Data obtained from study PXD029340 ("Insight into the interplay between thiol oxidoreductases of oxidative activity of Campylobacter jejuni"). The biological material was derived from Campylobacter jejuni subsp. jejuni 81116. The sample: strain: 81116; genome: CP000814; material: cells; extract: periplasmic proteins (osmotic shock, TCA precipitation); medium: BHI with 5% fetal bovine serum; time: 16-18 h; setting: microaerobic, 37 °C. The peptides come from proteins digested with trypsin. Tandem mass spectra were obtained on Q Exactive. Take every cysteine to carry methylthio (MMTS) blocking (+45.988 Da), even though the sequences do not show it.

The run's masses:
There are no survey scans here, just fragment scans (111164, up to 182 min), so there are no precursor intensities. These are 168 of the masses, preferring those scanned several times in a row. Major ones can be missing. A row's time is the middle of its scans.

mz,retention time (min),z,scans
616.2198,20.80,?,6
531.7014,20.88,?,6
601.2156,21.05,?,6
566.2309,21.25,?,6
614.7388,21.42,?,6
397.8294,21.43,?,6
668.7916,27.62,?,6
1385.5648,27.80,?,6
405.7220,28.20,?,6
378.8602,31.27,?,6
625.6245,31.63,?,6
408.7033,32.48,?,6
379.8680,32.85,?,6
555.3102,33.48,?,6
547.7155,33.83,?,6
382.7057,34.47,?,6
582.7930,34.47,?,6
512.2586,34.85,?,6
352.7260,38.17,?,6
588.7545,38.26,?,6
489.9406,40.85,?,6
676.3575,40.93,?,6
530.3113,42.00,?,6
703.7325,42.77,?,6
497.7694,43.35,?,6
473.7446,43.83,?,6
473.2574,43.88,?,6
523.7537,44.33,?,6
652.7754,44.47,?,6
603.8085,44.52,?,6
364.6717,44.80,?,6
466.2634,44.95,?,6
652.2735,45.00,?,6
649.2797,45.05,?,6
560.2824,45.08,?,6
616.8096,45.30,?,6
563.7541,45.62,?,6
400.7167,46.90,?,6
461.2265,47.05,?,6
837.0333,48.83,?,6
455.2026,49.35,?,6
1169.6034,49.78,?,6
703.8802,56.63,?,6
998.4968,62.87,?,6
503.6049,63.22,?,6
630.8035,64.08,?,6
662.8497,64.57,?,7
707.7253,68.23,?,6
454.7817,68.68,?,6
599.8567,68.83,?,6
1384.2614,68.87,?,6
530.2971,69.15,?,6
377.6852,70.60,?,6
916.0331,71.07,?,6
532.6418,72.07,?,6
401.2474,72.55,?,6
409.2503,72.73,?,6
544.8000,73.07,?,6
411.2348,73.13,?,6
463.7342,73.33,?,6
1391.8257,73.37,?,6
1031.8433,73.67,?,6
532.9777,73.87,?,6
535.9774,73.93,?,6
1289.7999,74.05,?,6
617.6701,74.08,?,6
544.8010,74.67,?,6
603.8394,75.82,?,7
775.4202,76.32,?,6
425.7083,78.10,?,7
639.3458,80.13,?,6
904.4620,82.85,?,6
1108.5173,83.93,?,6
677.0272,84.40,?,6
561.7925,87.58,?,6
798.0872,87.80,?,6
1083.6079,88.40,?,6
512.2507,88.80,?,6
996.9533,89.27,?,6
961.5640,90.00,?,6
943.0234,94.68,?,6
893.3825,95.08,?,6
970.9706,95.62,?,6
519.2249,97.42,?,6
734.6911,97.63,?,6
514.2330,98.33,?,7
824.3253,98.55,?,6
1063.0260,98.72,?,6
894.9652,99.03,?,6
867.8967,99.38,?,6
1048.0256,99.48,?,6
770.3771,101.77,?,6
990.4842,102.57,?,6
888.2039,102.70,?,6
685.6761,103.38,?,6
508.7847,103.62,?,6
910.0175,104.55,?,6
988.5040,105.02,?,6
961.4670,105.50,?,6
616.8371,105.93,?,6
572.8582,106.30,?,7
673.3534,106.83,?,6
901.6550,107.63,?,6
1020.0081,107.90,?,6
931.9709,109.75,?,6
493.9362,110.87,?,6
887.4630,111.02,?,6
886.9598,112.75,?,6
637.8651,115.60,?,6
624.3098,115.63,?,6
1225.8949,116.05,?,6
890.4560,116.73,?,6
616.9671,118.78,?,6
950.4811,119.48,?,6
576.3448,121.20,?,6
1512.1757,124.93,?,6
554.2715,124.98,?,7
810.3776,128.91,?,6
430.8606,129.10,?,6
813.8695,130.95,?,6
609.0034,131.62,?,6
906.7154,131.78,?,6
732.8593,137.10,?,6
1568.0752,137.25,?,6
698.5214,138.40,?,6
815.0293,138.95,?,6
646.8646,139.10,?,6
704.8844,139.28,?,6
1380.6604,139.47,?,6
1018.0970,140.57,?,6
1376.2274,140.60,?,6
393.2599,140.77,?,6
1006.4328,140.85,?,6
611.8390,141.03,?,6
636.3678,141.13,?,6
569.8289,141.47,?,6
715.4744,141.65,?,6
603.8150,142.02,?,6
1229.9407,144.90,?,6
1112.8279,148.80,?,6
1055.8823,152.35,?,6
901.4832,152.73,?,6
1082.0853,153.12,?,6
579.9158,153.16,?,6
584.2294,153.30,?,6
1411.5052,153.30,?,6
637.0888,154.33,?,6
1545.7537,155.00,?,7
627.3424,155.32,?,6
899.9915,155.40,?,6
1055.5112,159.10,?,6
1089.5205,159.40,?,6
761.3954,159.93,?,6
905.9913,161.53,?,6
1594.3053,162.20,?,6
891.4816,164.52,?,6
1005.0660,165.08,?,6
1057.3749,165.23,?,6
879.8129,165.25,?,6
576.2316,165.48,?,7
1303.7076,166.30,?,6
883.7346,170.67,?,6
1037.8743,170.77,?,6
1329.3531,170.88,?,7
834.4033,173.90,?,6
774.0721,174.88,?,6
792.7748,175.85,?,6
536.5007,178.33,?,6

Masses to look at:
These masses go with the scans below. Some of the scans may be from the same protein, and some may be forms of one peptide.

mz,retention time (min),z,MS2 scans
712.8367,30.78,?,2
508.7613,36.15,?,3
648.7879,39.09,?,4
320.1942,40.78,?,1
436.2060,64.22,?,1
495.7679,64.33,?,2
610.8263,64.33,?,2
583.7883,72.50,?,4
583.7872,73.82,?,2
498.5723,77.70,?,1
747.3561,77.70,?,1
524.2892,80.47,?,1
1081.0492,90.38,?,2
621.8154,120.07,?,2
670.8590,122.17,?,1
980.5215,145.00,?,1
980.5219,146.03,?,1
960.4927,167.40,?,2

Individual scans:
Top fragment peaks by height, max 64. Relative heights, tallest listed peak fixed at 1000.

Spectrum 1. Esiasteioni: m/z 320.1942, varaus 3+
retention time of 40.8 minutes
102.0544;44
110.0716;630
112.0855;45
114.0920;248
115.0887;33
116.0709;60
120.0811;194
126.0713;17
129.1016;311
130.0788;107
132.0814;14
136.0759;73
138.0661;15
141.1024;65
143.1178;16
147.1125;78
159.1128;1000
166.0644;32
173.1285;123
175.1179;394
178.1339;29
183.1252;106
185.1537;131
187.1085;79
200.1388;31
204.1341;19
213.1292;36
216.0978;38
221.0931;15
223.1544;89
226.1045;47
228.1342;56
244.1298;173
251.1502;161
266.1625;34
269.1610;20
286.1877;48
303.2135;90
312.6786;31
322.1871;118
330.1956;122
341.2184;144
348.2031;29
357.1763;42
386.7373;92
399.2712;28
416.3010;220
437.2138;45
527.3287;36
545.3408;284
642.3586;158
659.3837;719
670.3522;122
Assignment: SVINELKR
Confidence: 0.99
Also possible: none close
Protein: Small ribosomal subunit protein uS8 (rpsH, A8FP07)
Fragment matches: 102.0544: E immonium, 112.0855: R-NH3 immonium, 159.1128: a2, 175.1179: y1, 187.1085: b2, 200.1388: y3-NH3^2, 228.1342: internal-IN, 286.1877: y2-NH3, 303.2135: y2, 330.1956: y5^2, 357.1763: internal-INE, 386.7373: y6^2, 399.2712: y3-NH3, 416.3010: y3, 527.3287: y4-H2O, 545.3408: y4, 642.3586: y5-NH3, 659.3837: y5

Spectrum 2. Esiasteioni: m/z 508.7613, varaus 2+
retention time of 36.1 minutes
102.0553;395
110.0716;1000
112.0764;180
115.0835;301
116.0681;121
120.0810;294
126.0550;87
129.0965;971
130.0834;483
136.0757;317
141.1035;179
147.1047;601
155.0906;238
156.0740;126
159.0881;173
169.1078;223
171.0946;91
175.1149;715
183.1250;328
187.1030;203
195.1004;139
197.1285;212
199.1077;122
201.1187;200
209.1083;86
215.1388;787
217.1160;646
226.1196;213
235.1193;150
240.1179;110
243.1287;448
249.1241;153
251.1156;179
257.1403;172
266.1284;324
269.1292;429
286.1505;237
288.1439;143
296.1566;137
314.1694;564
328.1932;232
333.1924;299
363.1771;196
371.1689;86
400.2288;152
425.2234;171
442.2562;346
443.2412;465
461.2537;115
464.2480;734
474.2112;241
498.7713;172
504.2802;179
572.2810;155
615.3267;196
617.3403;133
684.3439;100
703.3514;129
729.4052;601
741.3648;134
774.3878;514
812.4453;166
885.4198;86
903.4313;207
Assignment: LEANQQWK
Confidence: 0.99
Also possible: none close
Protein: 5-hydroxyisourate hydrolase (uraH, A0A5Y8YAI3)
Fragment matches: 102.0553: E immonium, 215.1388: a2, 296.1566: b3-H2O, 314.1694: b3, 333.1924: y2, 443.2412: y3-H2O, 461.2537: y3, 572.2810: y4-NH3, 703.3514: y5, 774.3878: y6, 885.4198: y7-H2O, 903.4313: y7

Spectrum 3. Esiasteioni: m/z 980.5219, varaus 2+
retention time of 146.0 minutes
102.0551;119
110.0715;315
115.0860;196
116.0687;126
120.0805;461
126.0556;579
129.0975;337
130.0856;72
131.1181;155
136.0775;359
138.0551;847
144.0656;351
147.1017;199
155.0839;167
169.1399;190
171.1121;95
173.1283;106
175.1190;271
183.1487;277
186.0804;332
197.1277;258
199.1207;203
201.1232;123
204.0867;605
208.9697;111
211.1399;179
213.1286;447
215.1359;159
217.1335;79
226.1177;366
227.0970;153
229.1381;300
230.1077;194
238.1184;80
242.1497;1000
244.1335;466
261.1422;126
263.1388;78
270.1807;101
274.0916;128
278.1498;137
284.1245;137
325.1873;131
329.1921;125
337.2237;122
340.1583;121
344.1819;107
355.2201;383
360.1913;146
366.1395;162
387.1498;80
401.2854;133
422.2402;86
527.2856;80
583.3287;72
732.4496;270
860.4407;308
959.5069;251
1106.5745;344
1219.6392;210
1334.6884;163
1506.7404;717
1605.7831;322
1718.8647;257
Assignment: IQLVGDDLFVTNEDILR
Confidence: 0.99
Also possible: none close
Protein: Enolase (eno, A8FNY3)
Fragment matches: 102.0551: E immonium, 120.0805: F immonium, 175.1190: y1, 242.1497: b2, 270.1807: internal-LVG, 337.2237: b3-H2O, 387.1498: internal-VGDD, 401.2854: y3, 860.4407: y7, 959.5069: y8, 1106.5745: y9, 1219.6392: y10, 1334.6884: y11, 1506.7404: y13, 1605.7831: y14, 1718.8647: y15

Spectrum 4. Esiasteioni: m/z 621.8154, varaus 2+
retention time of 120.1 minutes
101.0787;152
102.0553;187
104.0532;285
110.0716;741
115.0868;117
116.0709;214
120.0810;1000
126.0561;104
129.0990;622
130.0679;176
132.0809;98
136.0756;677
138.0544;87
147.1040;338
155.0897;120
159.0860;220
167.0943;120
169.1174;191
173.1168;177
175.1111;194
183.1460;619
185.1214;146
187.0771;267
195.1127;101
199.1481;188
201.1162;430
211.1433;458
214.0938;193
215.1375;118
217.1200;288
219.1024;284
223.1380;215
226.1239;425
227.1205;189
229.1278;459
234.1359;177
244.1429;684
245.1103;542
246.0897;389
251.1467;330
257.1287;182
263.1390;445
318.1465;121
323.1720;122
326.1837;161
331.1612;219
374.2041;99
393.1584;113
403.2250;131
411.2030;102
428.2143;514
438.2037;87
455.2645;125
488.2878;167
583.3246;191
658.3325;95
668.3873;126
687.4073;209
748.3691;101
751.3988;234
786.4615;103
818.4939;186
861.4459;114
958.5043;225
Assignment: MNFVSILM(+15.99)GSK
Confidence: 0.90
Also possible: none close
Protein: N5-carboxyaminoimidazole ribonucleotide mutase (purE, A0A5T1D2Q8)
Fragment matches: 104.0532: M immonium, 120.0810: F immonium, 217.1200: y2-NH3, 246.0897: b2, 374.2041: y4-CH4SO, 393.1584: b3, 438.2037: y4, 687.4073: y7-CH4SO, 751.3988: y7

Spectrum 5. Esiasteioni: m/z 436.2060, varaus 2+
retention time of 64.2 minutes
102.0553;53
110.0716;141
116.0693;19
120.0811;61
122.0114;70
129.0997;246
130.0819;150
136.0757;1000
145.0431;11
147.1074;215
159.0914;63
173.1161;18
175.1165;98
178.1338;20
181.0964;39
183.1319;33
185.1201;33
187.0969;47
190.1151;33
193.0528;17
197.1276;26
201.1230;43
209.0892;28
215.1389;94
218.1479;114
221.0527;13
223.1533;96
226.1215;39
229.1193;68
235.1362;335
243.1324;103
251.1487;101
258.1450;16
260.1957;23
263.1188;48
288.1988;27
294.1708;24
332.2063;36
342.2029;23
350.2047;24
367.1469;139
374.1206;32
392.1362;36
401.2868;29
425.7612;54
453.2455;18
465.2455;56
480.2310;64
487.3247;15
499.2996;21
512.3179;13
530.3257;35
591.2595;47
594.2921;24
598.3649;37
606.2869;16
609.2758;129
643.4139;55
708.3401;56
Assignment: YVELCAK
Confidence: 0.90
Also possible: none close
Protein: Enolase (eno, A8FNY3)
Fragment matches: 102.0553: E immonium, 136.0757: Y immonium, 201.1230: y2-NH3, 218.1479: y2, 342.2029: internal-VEL, 367.1469: y3, 480.2310: y4, 591.2595: y5-H2O, 609.2758: y5, 708.3401: y6

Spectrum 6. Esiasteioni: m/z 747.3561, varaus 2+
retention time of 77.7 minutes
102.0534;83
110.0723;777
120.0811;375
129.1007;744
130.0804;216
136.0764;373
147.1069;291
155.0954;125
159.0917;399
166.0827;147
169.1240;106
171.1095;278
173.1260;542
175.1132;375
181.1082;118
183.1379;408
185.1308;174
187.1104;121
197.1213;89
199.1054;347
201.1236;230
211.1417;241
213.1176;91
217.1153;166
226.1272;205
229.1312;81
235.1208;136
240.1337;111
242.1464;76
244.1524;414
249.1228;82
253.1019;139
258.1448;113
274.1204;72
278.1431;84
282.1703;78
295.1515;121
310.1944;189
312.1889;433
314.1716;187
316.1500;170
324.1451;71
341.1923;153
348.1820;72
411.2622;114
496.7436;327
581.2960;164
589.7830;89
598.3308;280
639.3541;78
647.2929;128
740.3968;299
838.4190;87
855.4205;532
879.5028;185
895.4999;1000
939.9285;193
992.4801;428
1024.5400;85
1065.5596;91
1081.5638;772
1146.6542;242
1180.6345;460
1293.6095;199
Assignment: SIDWHDTYTISR
Confidence: 0.99
Also possible: none close
Protein: AMIN domain-containing protein (AJY60_07355, A0AB36G6E5)
Fragment matches: 110.0723: H immonium, 136.0764: Y immonium, 159.0917: W immonium, 173.1260: a2, 201.1236: b2, 316.1500: b3, 496.7436: y8^2, 589.7830: y9^2, 647.2929: y10^2, 740.3968: y6, 855.4205: y7, 992.4801: y8

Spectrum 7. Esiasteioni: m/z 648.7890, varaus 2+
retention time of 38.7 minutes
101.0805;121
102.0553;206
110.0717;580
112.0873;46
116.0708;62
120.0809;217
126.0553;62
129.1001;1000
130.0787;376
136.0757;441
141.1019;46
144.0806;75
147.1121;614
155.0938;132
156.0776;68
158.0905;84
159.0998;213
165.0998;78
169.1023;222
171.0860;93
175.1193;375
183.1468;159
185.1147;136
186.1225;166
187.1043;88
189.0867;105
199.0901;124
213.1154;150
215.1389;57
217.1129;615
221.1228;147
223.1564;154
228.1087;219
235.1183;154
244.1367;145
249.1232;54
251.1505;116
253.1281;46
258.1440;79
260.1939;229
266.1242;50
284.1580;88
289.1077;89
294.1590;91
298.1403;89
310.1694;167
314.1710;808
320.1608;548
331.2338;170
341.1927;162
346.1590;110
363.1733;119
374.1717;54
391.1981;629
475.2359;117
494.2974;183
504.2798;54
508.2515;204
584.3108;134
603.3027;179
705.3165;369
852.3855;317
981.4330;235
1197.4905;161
Assignment: VSEEFTEENGR
Confidence: 0.90
Also possible: none close
Protein: 5-hydroxyisourate hydrolase (uraH, A0A5Y8YAI3)
Fragment matches: 102.0553: E immonium, 112.0873: R-NH3 immonium, 120.0809: F immonium, 158.0905: y1-NH3, 175.1193: y1, 187.1043: b2, 298.1403: b3-H2O, 705.3165: y6, 852.3855: y7, 981.4330: y8, 1197.4905: y10

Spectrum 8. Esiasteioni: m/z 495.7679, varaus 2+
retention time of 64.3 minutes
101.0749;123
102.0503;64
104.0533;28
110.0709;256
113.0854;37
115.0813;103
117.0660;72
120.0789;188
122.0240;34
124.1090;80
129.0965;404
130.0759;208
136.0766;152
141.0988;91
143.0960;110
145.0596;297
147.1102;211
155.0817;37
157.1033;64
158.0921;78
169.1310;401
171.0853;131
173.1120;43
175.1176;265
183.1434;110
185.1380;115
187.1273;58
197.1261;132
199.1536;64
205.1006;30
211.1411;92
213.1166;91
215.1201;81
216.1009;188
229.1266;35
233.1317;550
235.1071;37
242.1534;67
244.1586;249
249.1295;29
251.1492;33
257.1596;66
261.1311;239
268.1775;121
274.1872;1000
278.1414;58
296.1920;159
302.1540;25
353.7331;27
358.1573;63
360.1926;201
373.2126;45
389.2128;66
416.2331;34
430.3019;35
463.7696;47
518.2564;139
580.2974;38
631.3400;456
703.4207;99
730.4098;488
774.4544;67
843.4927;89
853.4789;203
Assignment: M(+15.99)LVIEDVR
Confidence: 0.99
Also possible: none close
Protein: Enolase (eno, A8FNY3)
Fragment matches: 104.0533: M immonium, 158.0921: y1-NH3, 175.1176: y1, 233.1317: a2, 257.1596: y2-NH3, 274.1872: y2, 360.1926: b3, 389.2128: y3, 463.7696: precursor-CH4SO^2, 518.2564: y4, 631.3400: y5, 730.4098: y6, 843.4927: y7

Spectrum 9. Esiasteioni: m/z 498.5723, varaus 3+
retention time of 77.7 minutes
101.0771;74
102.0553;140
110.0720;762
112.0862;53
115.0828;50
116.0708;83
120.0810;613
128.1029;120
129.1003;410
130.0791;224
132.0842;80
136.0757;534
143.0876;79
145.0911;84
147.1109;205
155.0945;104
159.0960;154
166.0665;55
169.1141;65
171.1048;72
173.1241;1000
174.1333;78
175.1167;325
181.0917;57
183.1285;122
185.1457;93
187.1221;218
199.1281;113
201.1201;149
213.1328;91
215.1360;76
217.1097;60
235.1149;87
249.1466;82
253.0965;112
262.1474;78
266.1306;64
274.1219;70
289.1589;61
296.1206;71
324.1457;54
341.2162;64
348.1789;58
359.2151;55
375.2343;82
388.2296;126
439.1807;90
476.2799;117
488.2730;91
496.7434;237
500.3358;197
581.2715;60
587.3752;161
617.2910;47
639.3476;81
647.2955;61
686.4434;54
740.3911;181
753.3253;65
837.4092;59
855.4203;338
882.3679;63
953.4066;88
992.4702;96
The same neutral mass as scan 6, at another charge and at about the same time. Shared peaks include scan 6's b2, y6, y7, y8, y8^2 and y10^2.
Assignment: SIDWHDTYTISR
Confidence: 0.99
Also possible: none close
Protein: AMIN domain-containing protein (AJY60_07355, A0AB36G6E5)
Fragment matches: 110.0720: H immonium, 112.0862: R-NH3 immonium, 136.0757: Y immonium, 175.1167: y1, 201.1201: b2, 262.1474: y2, 375.2343: y3, 476.2799: y4, 496.7434: y8^2, 581.2715: y9-NH3^2, 639.3476: y5, 647.2955: y10^2, 740.3911: y6, 837.4092: y7-H2O, 855.4203: y7, 992.4702: y8

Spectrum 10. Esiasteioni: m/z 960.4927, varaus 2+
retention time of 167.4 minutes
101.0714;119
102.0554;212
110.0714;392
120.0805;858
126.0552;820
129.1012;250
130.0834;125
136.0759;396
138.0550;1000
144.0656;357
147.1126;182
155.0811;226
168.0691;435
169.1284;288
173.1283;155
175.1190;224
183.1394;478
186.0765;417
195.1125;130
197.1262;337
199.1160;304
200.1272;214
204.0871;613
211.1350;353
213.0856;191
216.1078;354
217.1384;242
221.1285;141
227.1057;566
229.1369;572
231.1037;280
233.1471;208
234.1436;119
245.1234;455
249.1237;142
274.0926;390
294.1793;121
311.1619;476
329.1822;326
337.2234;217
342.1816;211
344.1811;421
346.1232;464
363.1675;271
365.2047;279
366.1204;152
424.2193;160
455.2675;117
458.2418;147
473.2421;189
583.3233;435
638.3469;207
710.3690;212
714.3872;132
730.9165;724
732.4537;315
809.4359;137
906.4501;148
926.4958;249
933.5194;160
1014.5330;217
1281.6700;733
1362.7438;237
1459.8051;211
Assignment: INTFYPFVEVSFELSK
Confidence: 0.85
Also possible: none close
Protein: 5-hydroxyisourate hydrolase (uraH, A0A5Y8YAI3)
Fragment matches: 102.0554: E immonium, 120.0805: F immonium, 129.1012: y1-H2O, 136.0759: Y immonium, 147.1126: y1, 234.1436: y2, 329.1822: b3, 458.2418: b4-H2O, 710.3690: y6, 809.4359: y7, 1281.6700: y11

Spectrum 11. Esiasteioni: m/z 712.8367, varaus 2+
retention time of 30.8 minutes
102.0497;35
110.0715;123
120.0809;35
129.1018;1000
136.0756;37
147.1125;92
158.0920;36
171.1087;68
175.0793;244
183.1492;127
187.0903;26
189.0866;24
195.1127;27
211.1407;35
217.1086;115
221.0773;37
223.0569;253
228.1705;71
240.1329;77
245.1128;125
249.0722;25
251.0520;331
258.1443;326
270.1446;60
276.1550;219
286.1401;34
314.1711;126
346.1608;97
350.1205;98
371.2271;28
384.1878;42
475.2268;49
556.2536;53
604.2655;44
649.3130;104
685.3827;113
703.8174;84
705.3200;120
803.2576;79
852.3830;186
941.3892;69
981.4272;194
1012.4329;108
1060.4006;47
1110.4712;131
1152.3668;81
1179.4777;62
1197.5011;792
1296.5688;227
Against scan 7, this peptide measures about 128.10 Da heavier. Shared peaks include scan 7's y6, y7, y8 and y10.
Assignment: KVSEEFTEENGR
Confidence: 0.99
Also possible: none close
Protein: 5-hydroxyisourate hydrolase (uraH, A0A5Y8YAI3)
Fragment matches: 120.0809: F immonium, 158.0920: y1-NH3, 228.1705: b2, 475.2268: y4, 604.2655: y5, 705.3200: y6, 852.3830: y7, 981.4272: y8, 1110.4712: y9, 1197.5011: y10, 1296.5688: y11

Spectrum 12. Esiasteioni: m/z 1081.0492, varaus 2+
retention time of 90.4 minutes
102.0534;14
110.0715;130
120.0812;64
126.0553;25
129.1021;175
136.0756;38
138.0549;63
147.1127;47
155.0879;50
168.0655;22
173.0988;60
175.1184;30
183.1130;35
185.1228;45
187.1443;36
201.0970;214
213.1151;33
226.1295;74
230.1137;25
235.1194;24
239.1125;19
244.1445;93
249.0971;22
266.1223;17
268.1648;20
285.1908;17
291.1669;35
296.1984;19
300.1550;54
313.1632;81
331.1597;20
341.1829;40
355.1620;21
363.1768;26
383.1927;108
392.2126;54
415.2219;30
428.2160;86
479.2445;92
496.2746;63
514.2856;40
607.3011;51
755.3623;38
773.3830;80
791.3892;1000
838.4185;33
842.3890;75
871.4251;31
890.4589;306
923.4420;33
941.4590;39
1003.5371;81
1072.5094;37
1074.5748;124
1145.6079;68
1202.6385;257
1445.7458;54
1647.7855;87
Assignment: AEVTLSDGSVGAAIVPSGASTGSK
Confidence: 0.99
Also possible: none close
Protein: Enolase (eno, A8FNY3)
Fragment matches: 102.0534: E immonium, 129.1021: y1-H2O, 147.1127: y1, 291.1669: y3, 300.1550: b3, 341.1829: internal-VPSG, 383.1927: b4-H2O, 392.2126: y4, 479.2445: y5, 496.2746: b5-H2O, 514.2856: b5, 607.3011: y7, 755.3623: b8-H2O, 791.3892: y9, 842.3890: b9-H2O, 890.4589: y10, 941.4590: b10-H2O, 1003.5371: y11, 1074.5748: y12, 1145.6079: y13, 1202.6385: y14, 1445.7458: y17, 1647.7855: y19

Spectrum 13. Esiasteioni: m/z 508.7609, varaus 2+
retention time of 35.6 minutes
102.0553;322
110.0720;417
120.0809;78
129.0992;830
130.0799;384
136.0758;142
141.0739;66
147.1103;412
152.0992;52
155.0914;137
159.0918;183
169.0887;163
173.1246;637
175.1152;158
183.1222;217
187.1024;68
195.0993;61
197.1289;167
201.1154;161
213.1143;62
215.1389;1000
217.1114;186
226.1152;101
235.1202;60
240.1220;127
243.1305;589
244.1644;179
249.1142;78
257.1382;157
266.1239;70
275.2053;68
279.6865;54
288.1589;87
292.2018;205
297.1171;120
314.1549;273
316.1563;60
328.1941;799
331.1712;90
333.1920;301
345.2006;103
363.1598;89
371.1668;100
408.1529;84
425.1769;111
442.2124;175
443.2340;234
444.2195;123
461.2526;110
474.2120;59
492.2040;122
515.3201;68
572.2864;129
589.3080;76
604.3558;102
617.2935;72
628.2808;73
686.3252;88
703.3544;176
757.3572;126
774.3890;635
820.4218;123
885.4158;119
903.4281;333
Same precursor as scan 2. Recurring here: scan 2's y2, y3, y5, y6 and y7.
Assignment: LEANQQWK
Confidence: 0.99
Also possible: none close
Protein: 5-hydroxyisourate hydrolase (uraH, A0A5Y8YAI3)
Fragment matches: 102.0553: E immonium, 147.1103: y1, 159.0918: W immonium, 215.1389: a2, 243.1305: b2, 333.1920: y2, 371.1668: internal-NQQ, 444.2195: y3-NH3, 461.2526: y3, 572.2864: y4-NH3, 589.3080: y4, 686.3252: y5-NH3, 703.3544: y5, 757.3572: y6-NH3, 774.3890: y6, 885.4158: y7-H2O, 903.4281: y7

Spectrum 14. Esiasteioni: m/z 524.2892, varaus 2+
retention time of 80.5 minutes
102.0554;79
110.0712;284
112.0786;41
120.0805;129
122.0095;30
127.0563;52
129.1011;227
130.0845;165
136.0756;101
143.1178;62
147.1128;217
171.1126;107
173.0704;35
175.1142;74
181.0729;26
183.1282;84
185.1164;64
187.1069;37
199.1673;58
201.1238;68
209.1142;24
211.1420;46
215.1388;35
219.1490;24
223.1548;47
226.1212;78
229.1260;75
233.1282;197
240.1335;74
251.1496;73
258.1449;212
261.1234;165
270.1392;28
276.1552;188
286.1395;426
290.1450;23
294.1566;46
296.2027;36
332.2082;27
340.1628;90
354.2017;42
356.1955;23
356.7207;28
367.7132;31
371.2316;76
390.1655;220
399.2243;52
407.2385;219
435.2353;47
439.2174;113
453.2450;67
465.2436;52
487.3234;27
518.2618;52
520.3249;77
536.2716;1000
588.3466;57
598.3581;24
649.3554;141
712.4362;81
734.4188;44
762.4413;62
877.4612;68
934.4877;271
Assignment: IGDLLPYEK
Confidence: 0.99
Also possible: none close
Protein: 5-hydroxyisourate hydrolase (uraH, A0A5Y8YAI3)
Fragment matches: 102.0554: E immonium, 129.1011: y1-H2O, 130.0845: y1-NH3, 136.0756: Y immonium, 143.1178: a2, 147.1128: y1, 171.1126: b2, 211.1420: internal-LP, 233.1282: internal-PY-CO, 258.1449: a3, 261.1234: internal-PY, 276.1552: y2, 286.1395: b3, 371.2316: a4, 390.1655: internal-PYE, 399.2243: b4, 439.2174: y3, 518.2618: y4-H2O, 536.2716: y4, 649.3554: y5, 762.4413: y6, 877.4612: y7, 934.4877: y8

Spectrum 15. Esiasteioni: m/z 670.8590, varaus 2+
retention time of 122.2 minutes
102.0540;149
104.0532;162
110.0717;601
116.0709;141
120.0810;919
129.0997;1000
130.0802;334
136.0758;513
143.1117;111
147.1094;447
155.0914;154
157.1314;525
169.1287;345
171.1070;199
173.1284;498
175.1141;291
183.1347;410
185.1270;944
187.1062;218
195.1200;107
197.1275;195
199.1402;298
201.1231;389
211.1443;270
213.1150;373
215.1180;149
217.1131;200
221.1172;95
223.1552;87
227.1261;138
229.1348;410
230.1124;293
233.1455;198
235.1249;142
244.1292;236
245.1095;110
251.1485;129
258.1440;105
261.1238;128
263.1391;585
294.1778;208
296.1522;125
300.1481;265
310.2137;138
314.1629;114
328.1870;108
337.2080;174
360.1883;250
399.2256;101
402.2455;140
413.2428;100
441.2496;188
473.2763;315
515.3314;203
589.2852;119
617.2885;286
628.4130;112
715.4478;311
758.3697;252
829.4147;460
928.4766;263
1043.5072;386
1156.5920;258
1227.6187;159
Assignment: IALDVASTEFFK
Confidence: 0.99
Also possible: none close
Protein: Enolase (eno, A8FNY3)
Fragment matches: 102.0540: E immonium, 120.0810: F immonium, 157.1314: a2, 185.1270: b2, 258.1440: internal-VAS, 294.1778: y2, 328.1870: internal-LDV, 399.2256: internal-ALDV, 413.2428: b4, 441.2496: y3, 758.3697: y6, 829.4147: y7, 928.4766: y8, 1043.5072: y9, 1156.5920: y10, 1227.6187: y11

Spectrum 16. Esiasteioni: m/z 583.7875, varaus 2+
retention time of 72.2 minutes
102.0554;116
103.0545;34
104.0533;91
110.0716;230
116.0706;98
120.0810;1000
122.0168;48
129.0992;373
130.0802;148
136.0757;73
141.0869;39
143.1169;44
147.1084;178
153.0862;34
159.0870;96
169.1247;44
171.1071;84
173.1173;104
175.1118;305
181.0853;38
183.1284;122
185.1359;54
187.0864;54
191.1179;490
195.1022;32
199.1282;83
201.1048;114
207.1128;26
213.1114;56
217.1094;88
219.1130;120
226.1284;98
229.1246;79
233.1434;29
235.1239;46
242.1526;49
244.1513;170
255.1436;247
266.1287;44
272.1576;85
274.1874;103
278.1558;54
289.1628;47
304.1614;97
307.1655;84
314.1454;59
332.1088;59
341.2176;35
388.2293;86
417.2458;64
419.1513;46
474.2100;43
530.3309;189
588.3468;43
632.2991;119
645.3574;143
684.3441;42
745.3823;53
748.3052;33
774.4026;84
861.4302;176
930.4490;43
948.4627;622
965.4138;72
Assignment: AFSSEDLIER
Confidence: 0.99
Also possible: none close
Protein: Enolase (eno, A8FNY3)
Fragment matches: 102.0554: E immonium, 120.0810: F immonium, 191.1179: a2, 201.1048: b2-H2O, 219.1130: b2, 304.1614: y2, 332.1088: internal-SED, 417.2458: y3, 530.3309: y4, 645.3574: y5, 774.4026: y6, 861.4302: y7, 930.4490: y8-H2O, 948.4627: y8

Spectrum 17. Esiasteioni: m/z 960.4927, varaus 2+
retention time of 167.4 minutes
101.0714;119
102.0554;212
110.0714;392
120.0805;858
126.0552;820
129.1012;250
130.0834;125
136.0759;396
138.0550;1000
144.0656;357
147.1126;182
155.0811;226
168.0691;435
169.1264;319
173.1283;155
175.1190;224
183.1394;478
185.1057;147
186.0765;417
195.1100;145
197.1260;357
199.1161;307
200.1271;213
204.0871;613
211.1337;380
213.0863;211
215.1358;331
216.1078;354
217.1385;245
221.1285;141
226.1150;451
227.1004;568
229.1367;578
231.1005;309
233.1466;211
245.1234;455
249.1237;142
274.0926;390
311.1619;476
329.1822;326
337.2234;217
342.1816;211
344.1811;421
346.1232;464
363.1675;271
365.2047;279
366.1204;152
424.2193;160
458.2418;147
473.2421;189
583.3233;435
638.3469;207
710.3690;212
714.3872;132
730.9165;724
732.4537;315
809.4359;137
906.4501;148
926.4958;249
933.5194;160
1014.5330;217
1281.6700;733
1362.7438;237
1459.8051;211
The same precursor as scan 10 and at about the same time. Shared peaks include that scan's b3, y1, y6, y7 and y11.
Assignment: INTFYPFVEVSFELSK
Confidence: 0.75
Also possible: none close
Protein: 5-hydroxyisourate hydrolase (uraH, A0A5Y8YAI3), if the peptide is right
Fragment matches: 102.0554: E immonium, 120.0805: F immonium, 129.1012: y1-H2O, 136.0759: Y immonium, 147.1126: y1, 329.1822: b3, 458.2418: b4-H2O, 710.3690: y6, 809.4359: y7, 1281.6700: y11

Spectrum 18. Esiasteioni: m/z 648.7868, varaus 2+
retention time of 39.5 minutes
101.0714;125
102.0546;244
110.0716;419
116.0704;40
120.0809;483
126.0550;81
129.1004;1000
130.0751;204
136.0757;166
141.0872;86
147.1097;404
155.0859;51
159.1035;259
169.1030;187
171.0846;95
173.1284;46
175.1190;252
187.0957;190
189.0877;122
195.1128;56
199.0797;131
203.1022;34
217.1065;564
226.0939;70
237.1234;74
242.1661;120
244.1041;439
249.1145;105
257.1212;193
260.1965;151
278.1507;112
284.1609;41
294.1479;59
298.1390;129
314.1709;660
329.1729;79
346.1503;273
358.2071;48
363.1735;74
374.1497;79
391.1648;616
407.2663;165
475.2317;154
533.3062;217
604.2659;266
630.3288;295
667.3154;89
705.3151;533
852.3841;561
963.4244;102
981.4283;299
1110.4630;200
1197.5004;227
The same precursor as scan 7. The peaks in common include scan 7's y1, y6, y7, y8 and y10.
Assignment: VSEEFTEENGR
Confidence: 0.99
Also possible: none close
Protein: 5-hydroxyisourate hydrolase (uraH, A0A5Y8YAI3)
Fragment matches: 102.0546: E immonium, 120.0809: F immonium, 175.1190: y1, 298.1390: b3-H2O, 604.2659: y5, 705.3151: y6, 852.3841: y7, 963.4244: y8-H2O, 981.4283: y8, 1110.4630: y9, 1197.5004: y10

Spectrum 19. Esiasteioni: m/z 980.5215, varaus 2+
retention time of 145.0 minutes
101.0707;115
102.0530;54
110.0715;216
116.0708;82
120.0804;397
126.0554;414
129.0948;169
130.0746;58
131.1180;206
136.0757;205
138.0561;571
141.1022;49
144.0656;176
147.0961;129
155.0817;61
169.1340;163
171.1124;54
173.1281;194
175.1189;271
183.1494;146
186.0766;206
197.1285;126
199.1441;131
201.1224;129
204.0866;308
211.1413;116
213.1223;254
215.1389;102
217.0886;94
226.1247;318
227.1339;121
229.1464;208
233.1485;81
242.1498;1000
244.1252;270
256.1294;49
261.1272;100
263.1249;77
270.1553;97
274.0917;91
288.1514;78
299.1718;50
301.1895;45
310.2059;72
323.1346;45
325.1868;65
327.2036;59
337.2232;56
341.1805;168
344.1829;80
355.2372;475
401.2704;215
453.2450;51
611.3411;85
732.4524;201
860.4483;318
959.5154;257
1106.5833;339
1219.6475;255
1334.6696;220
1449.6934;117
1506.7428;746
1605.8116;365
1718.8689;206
The same precursor as scan 3. Recurring here: that scan's b2, y1, y7, y8, y9, y13 and y14.
Assignment: IQLVGDDLFVTNEDILR
Confidence: 0.99
Also possible: none close
Protein: Enolase (eno, A8FNY3)
Fragment matches: 101.0707: Q immonium, 120.0804: F immonium, 173.1281: internal-VT-CO, 175.1189: y1, 201.1224: internal-VT, 242.1498: b2, 337.2232: b3-H2O, 355.2372: b3, 860.4483: y7, 959.5154: y8, 1106.5833: y9, 1506.7428: y13, 1605.8116: y14

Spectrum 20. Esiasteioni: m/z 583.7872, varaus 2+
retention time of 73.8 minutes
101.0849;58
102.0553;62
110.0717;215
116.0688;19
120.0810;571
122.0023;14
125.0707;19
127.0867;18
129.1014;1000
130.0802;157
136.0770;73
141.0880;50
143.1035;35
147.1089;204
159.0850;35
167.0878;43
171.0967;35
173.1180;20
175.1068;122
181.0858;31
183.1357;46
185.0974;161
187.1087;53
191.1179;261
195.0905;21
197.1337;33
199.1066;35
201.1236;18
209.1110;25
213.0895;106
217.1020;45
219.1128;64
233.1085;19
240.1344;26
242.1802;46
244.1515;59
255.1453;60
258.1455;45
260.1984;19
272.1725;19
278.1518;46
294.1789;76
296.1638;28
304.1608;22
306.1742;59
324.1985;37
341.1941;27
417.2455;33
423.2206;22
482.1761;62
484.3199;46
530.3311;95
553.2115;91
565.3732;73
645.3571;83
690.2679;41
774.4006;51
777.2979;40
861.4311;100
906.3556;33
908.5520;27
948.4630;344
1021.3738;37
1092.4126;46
Same precursor as scan 16, but 2 min later. Recurring here: scan 16's b2, y2, y3, y4, y5, y6, y7 and y8.
Assignment: AFSSEDLIER
Confidence: 0.99
Also possible: none close
Protein: Enolase (eno, A8FNY3)
Fragment matches: 102.0553: E immonium, 120.0810: F immonium, 191.1179: a2, 219.1128: b2, 278.1518: a3, 304.1608: y2, 417.2455: y3, 530.3311: y4, 645.3571: y5, 774.4006: y6, 861.4311: y7, 948.4630: y8

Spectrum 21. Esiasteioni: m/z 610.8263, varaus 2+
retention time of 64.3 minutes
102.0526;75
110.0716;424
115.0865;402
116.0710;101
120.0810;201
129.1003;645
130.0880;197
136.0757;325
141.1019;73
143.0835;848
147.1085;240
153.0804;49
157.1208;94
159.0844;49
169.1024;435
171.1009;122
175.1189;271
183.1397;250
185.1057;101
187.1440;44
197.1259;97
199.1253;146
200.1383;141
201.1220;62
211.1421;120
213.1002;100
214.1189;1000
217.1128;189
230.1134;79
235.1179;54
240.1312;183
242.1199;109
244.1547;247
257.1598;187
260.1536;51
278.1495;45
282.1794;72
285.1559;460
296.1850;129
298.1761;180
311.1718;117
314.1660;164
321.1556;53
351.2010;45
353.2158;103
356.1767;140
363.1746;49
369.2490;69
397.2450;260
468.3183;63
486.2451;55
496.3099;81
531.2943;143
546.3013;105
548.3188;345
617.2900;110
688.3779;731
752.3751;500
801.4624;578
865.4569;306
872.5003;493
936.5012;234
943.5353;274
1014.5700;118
Assignment: AAAAALGM(+15.99)PLYR
Confidence: 0.99
Also possible: none close
Protein: Enolase (eno, A8FNY3)
Fragment matches: 115.0865: a2, 136.0757: Y immonium, 143.0835: b2, 175.1189: y1, 214.1189: b3, 257.1598: a4, 285.1559: b4, 321.1556: y2-NH3, 531.2943: y4-NH3, 548.3188: y4, 688.3779: y6-CH4SO, 752.3751: y6, 801.4624: y7-CH4SO, 865.4569: y7, 872.5003: y8-CH4SO, 936.5012: y8, 943.5353: y9-CH4SO, 1014.5700: y10-CH4SO

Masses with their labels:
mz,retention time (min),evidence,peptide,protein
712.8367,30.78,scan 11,KVSEEFTEENGR,uraH
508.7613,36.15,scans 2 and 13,LEANQQWK,uraH
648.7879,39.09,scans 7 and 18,VSEEFTEENGR,uraH
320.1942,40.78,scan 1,SVINELKR,rpsH
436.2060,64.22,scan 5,YVELCAK,eno
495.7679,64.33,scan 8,M(+15.99)LVIEDVR,eno
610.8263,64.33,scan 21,AAAAALGM(+15.99)PLYR,eno
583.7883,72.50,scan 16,AFSSEDLIER,eno
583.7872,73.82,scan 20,AFSSEDLIER,eno
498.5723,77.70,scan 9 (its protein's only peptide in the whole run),SIDWHDTYTISR,AMIN domain-containing protein (A0AB36G6E5) (rests on one peptide)
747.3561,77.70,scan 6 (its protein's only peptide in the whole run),SIDWHDTYTISR,AMIN domain-containing protein (A0AB36G6E5) (rests on one peptide)
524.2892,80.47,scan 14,IGDLLPYEK,uraH
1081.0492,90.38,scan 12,AEVTLSDGSVGAAIVPSGASTGSK,eno
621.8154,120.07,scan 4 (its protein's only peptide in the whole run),MNFVSILM(+15.99)GSK,purE (rests on one peptide)
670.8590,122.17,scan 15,IALDVASTEFFK,eno
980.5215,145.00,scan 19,IQLVGDDLFVTNEDILR,eno
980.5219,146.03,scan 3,IQLVGDDLFVTNEDILR,eno
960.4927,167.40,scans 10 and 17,INTFYPFVEVSFELSK,uraH

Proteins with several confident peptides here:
- Scans 2, 7, 10, 11, 13, 14 and 18: 5 peptides of 5-hydroxyisourate hydrolase (uraH, A0A5Y8YAI3). These scans cover residues 48-76 and 100-115 of its 137 residues. Scan 17 may belong here too.
- Scans 3, 5, 8, 12, 15, 16, 19, 20 and 21: 7 peptides of Enolase (eno, A8FNY3). These scans cover residues 1-8, 23-46, 120-131, 236-247, 257-273 and 302-318 of its 414 residues.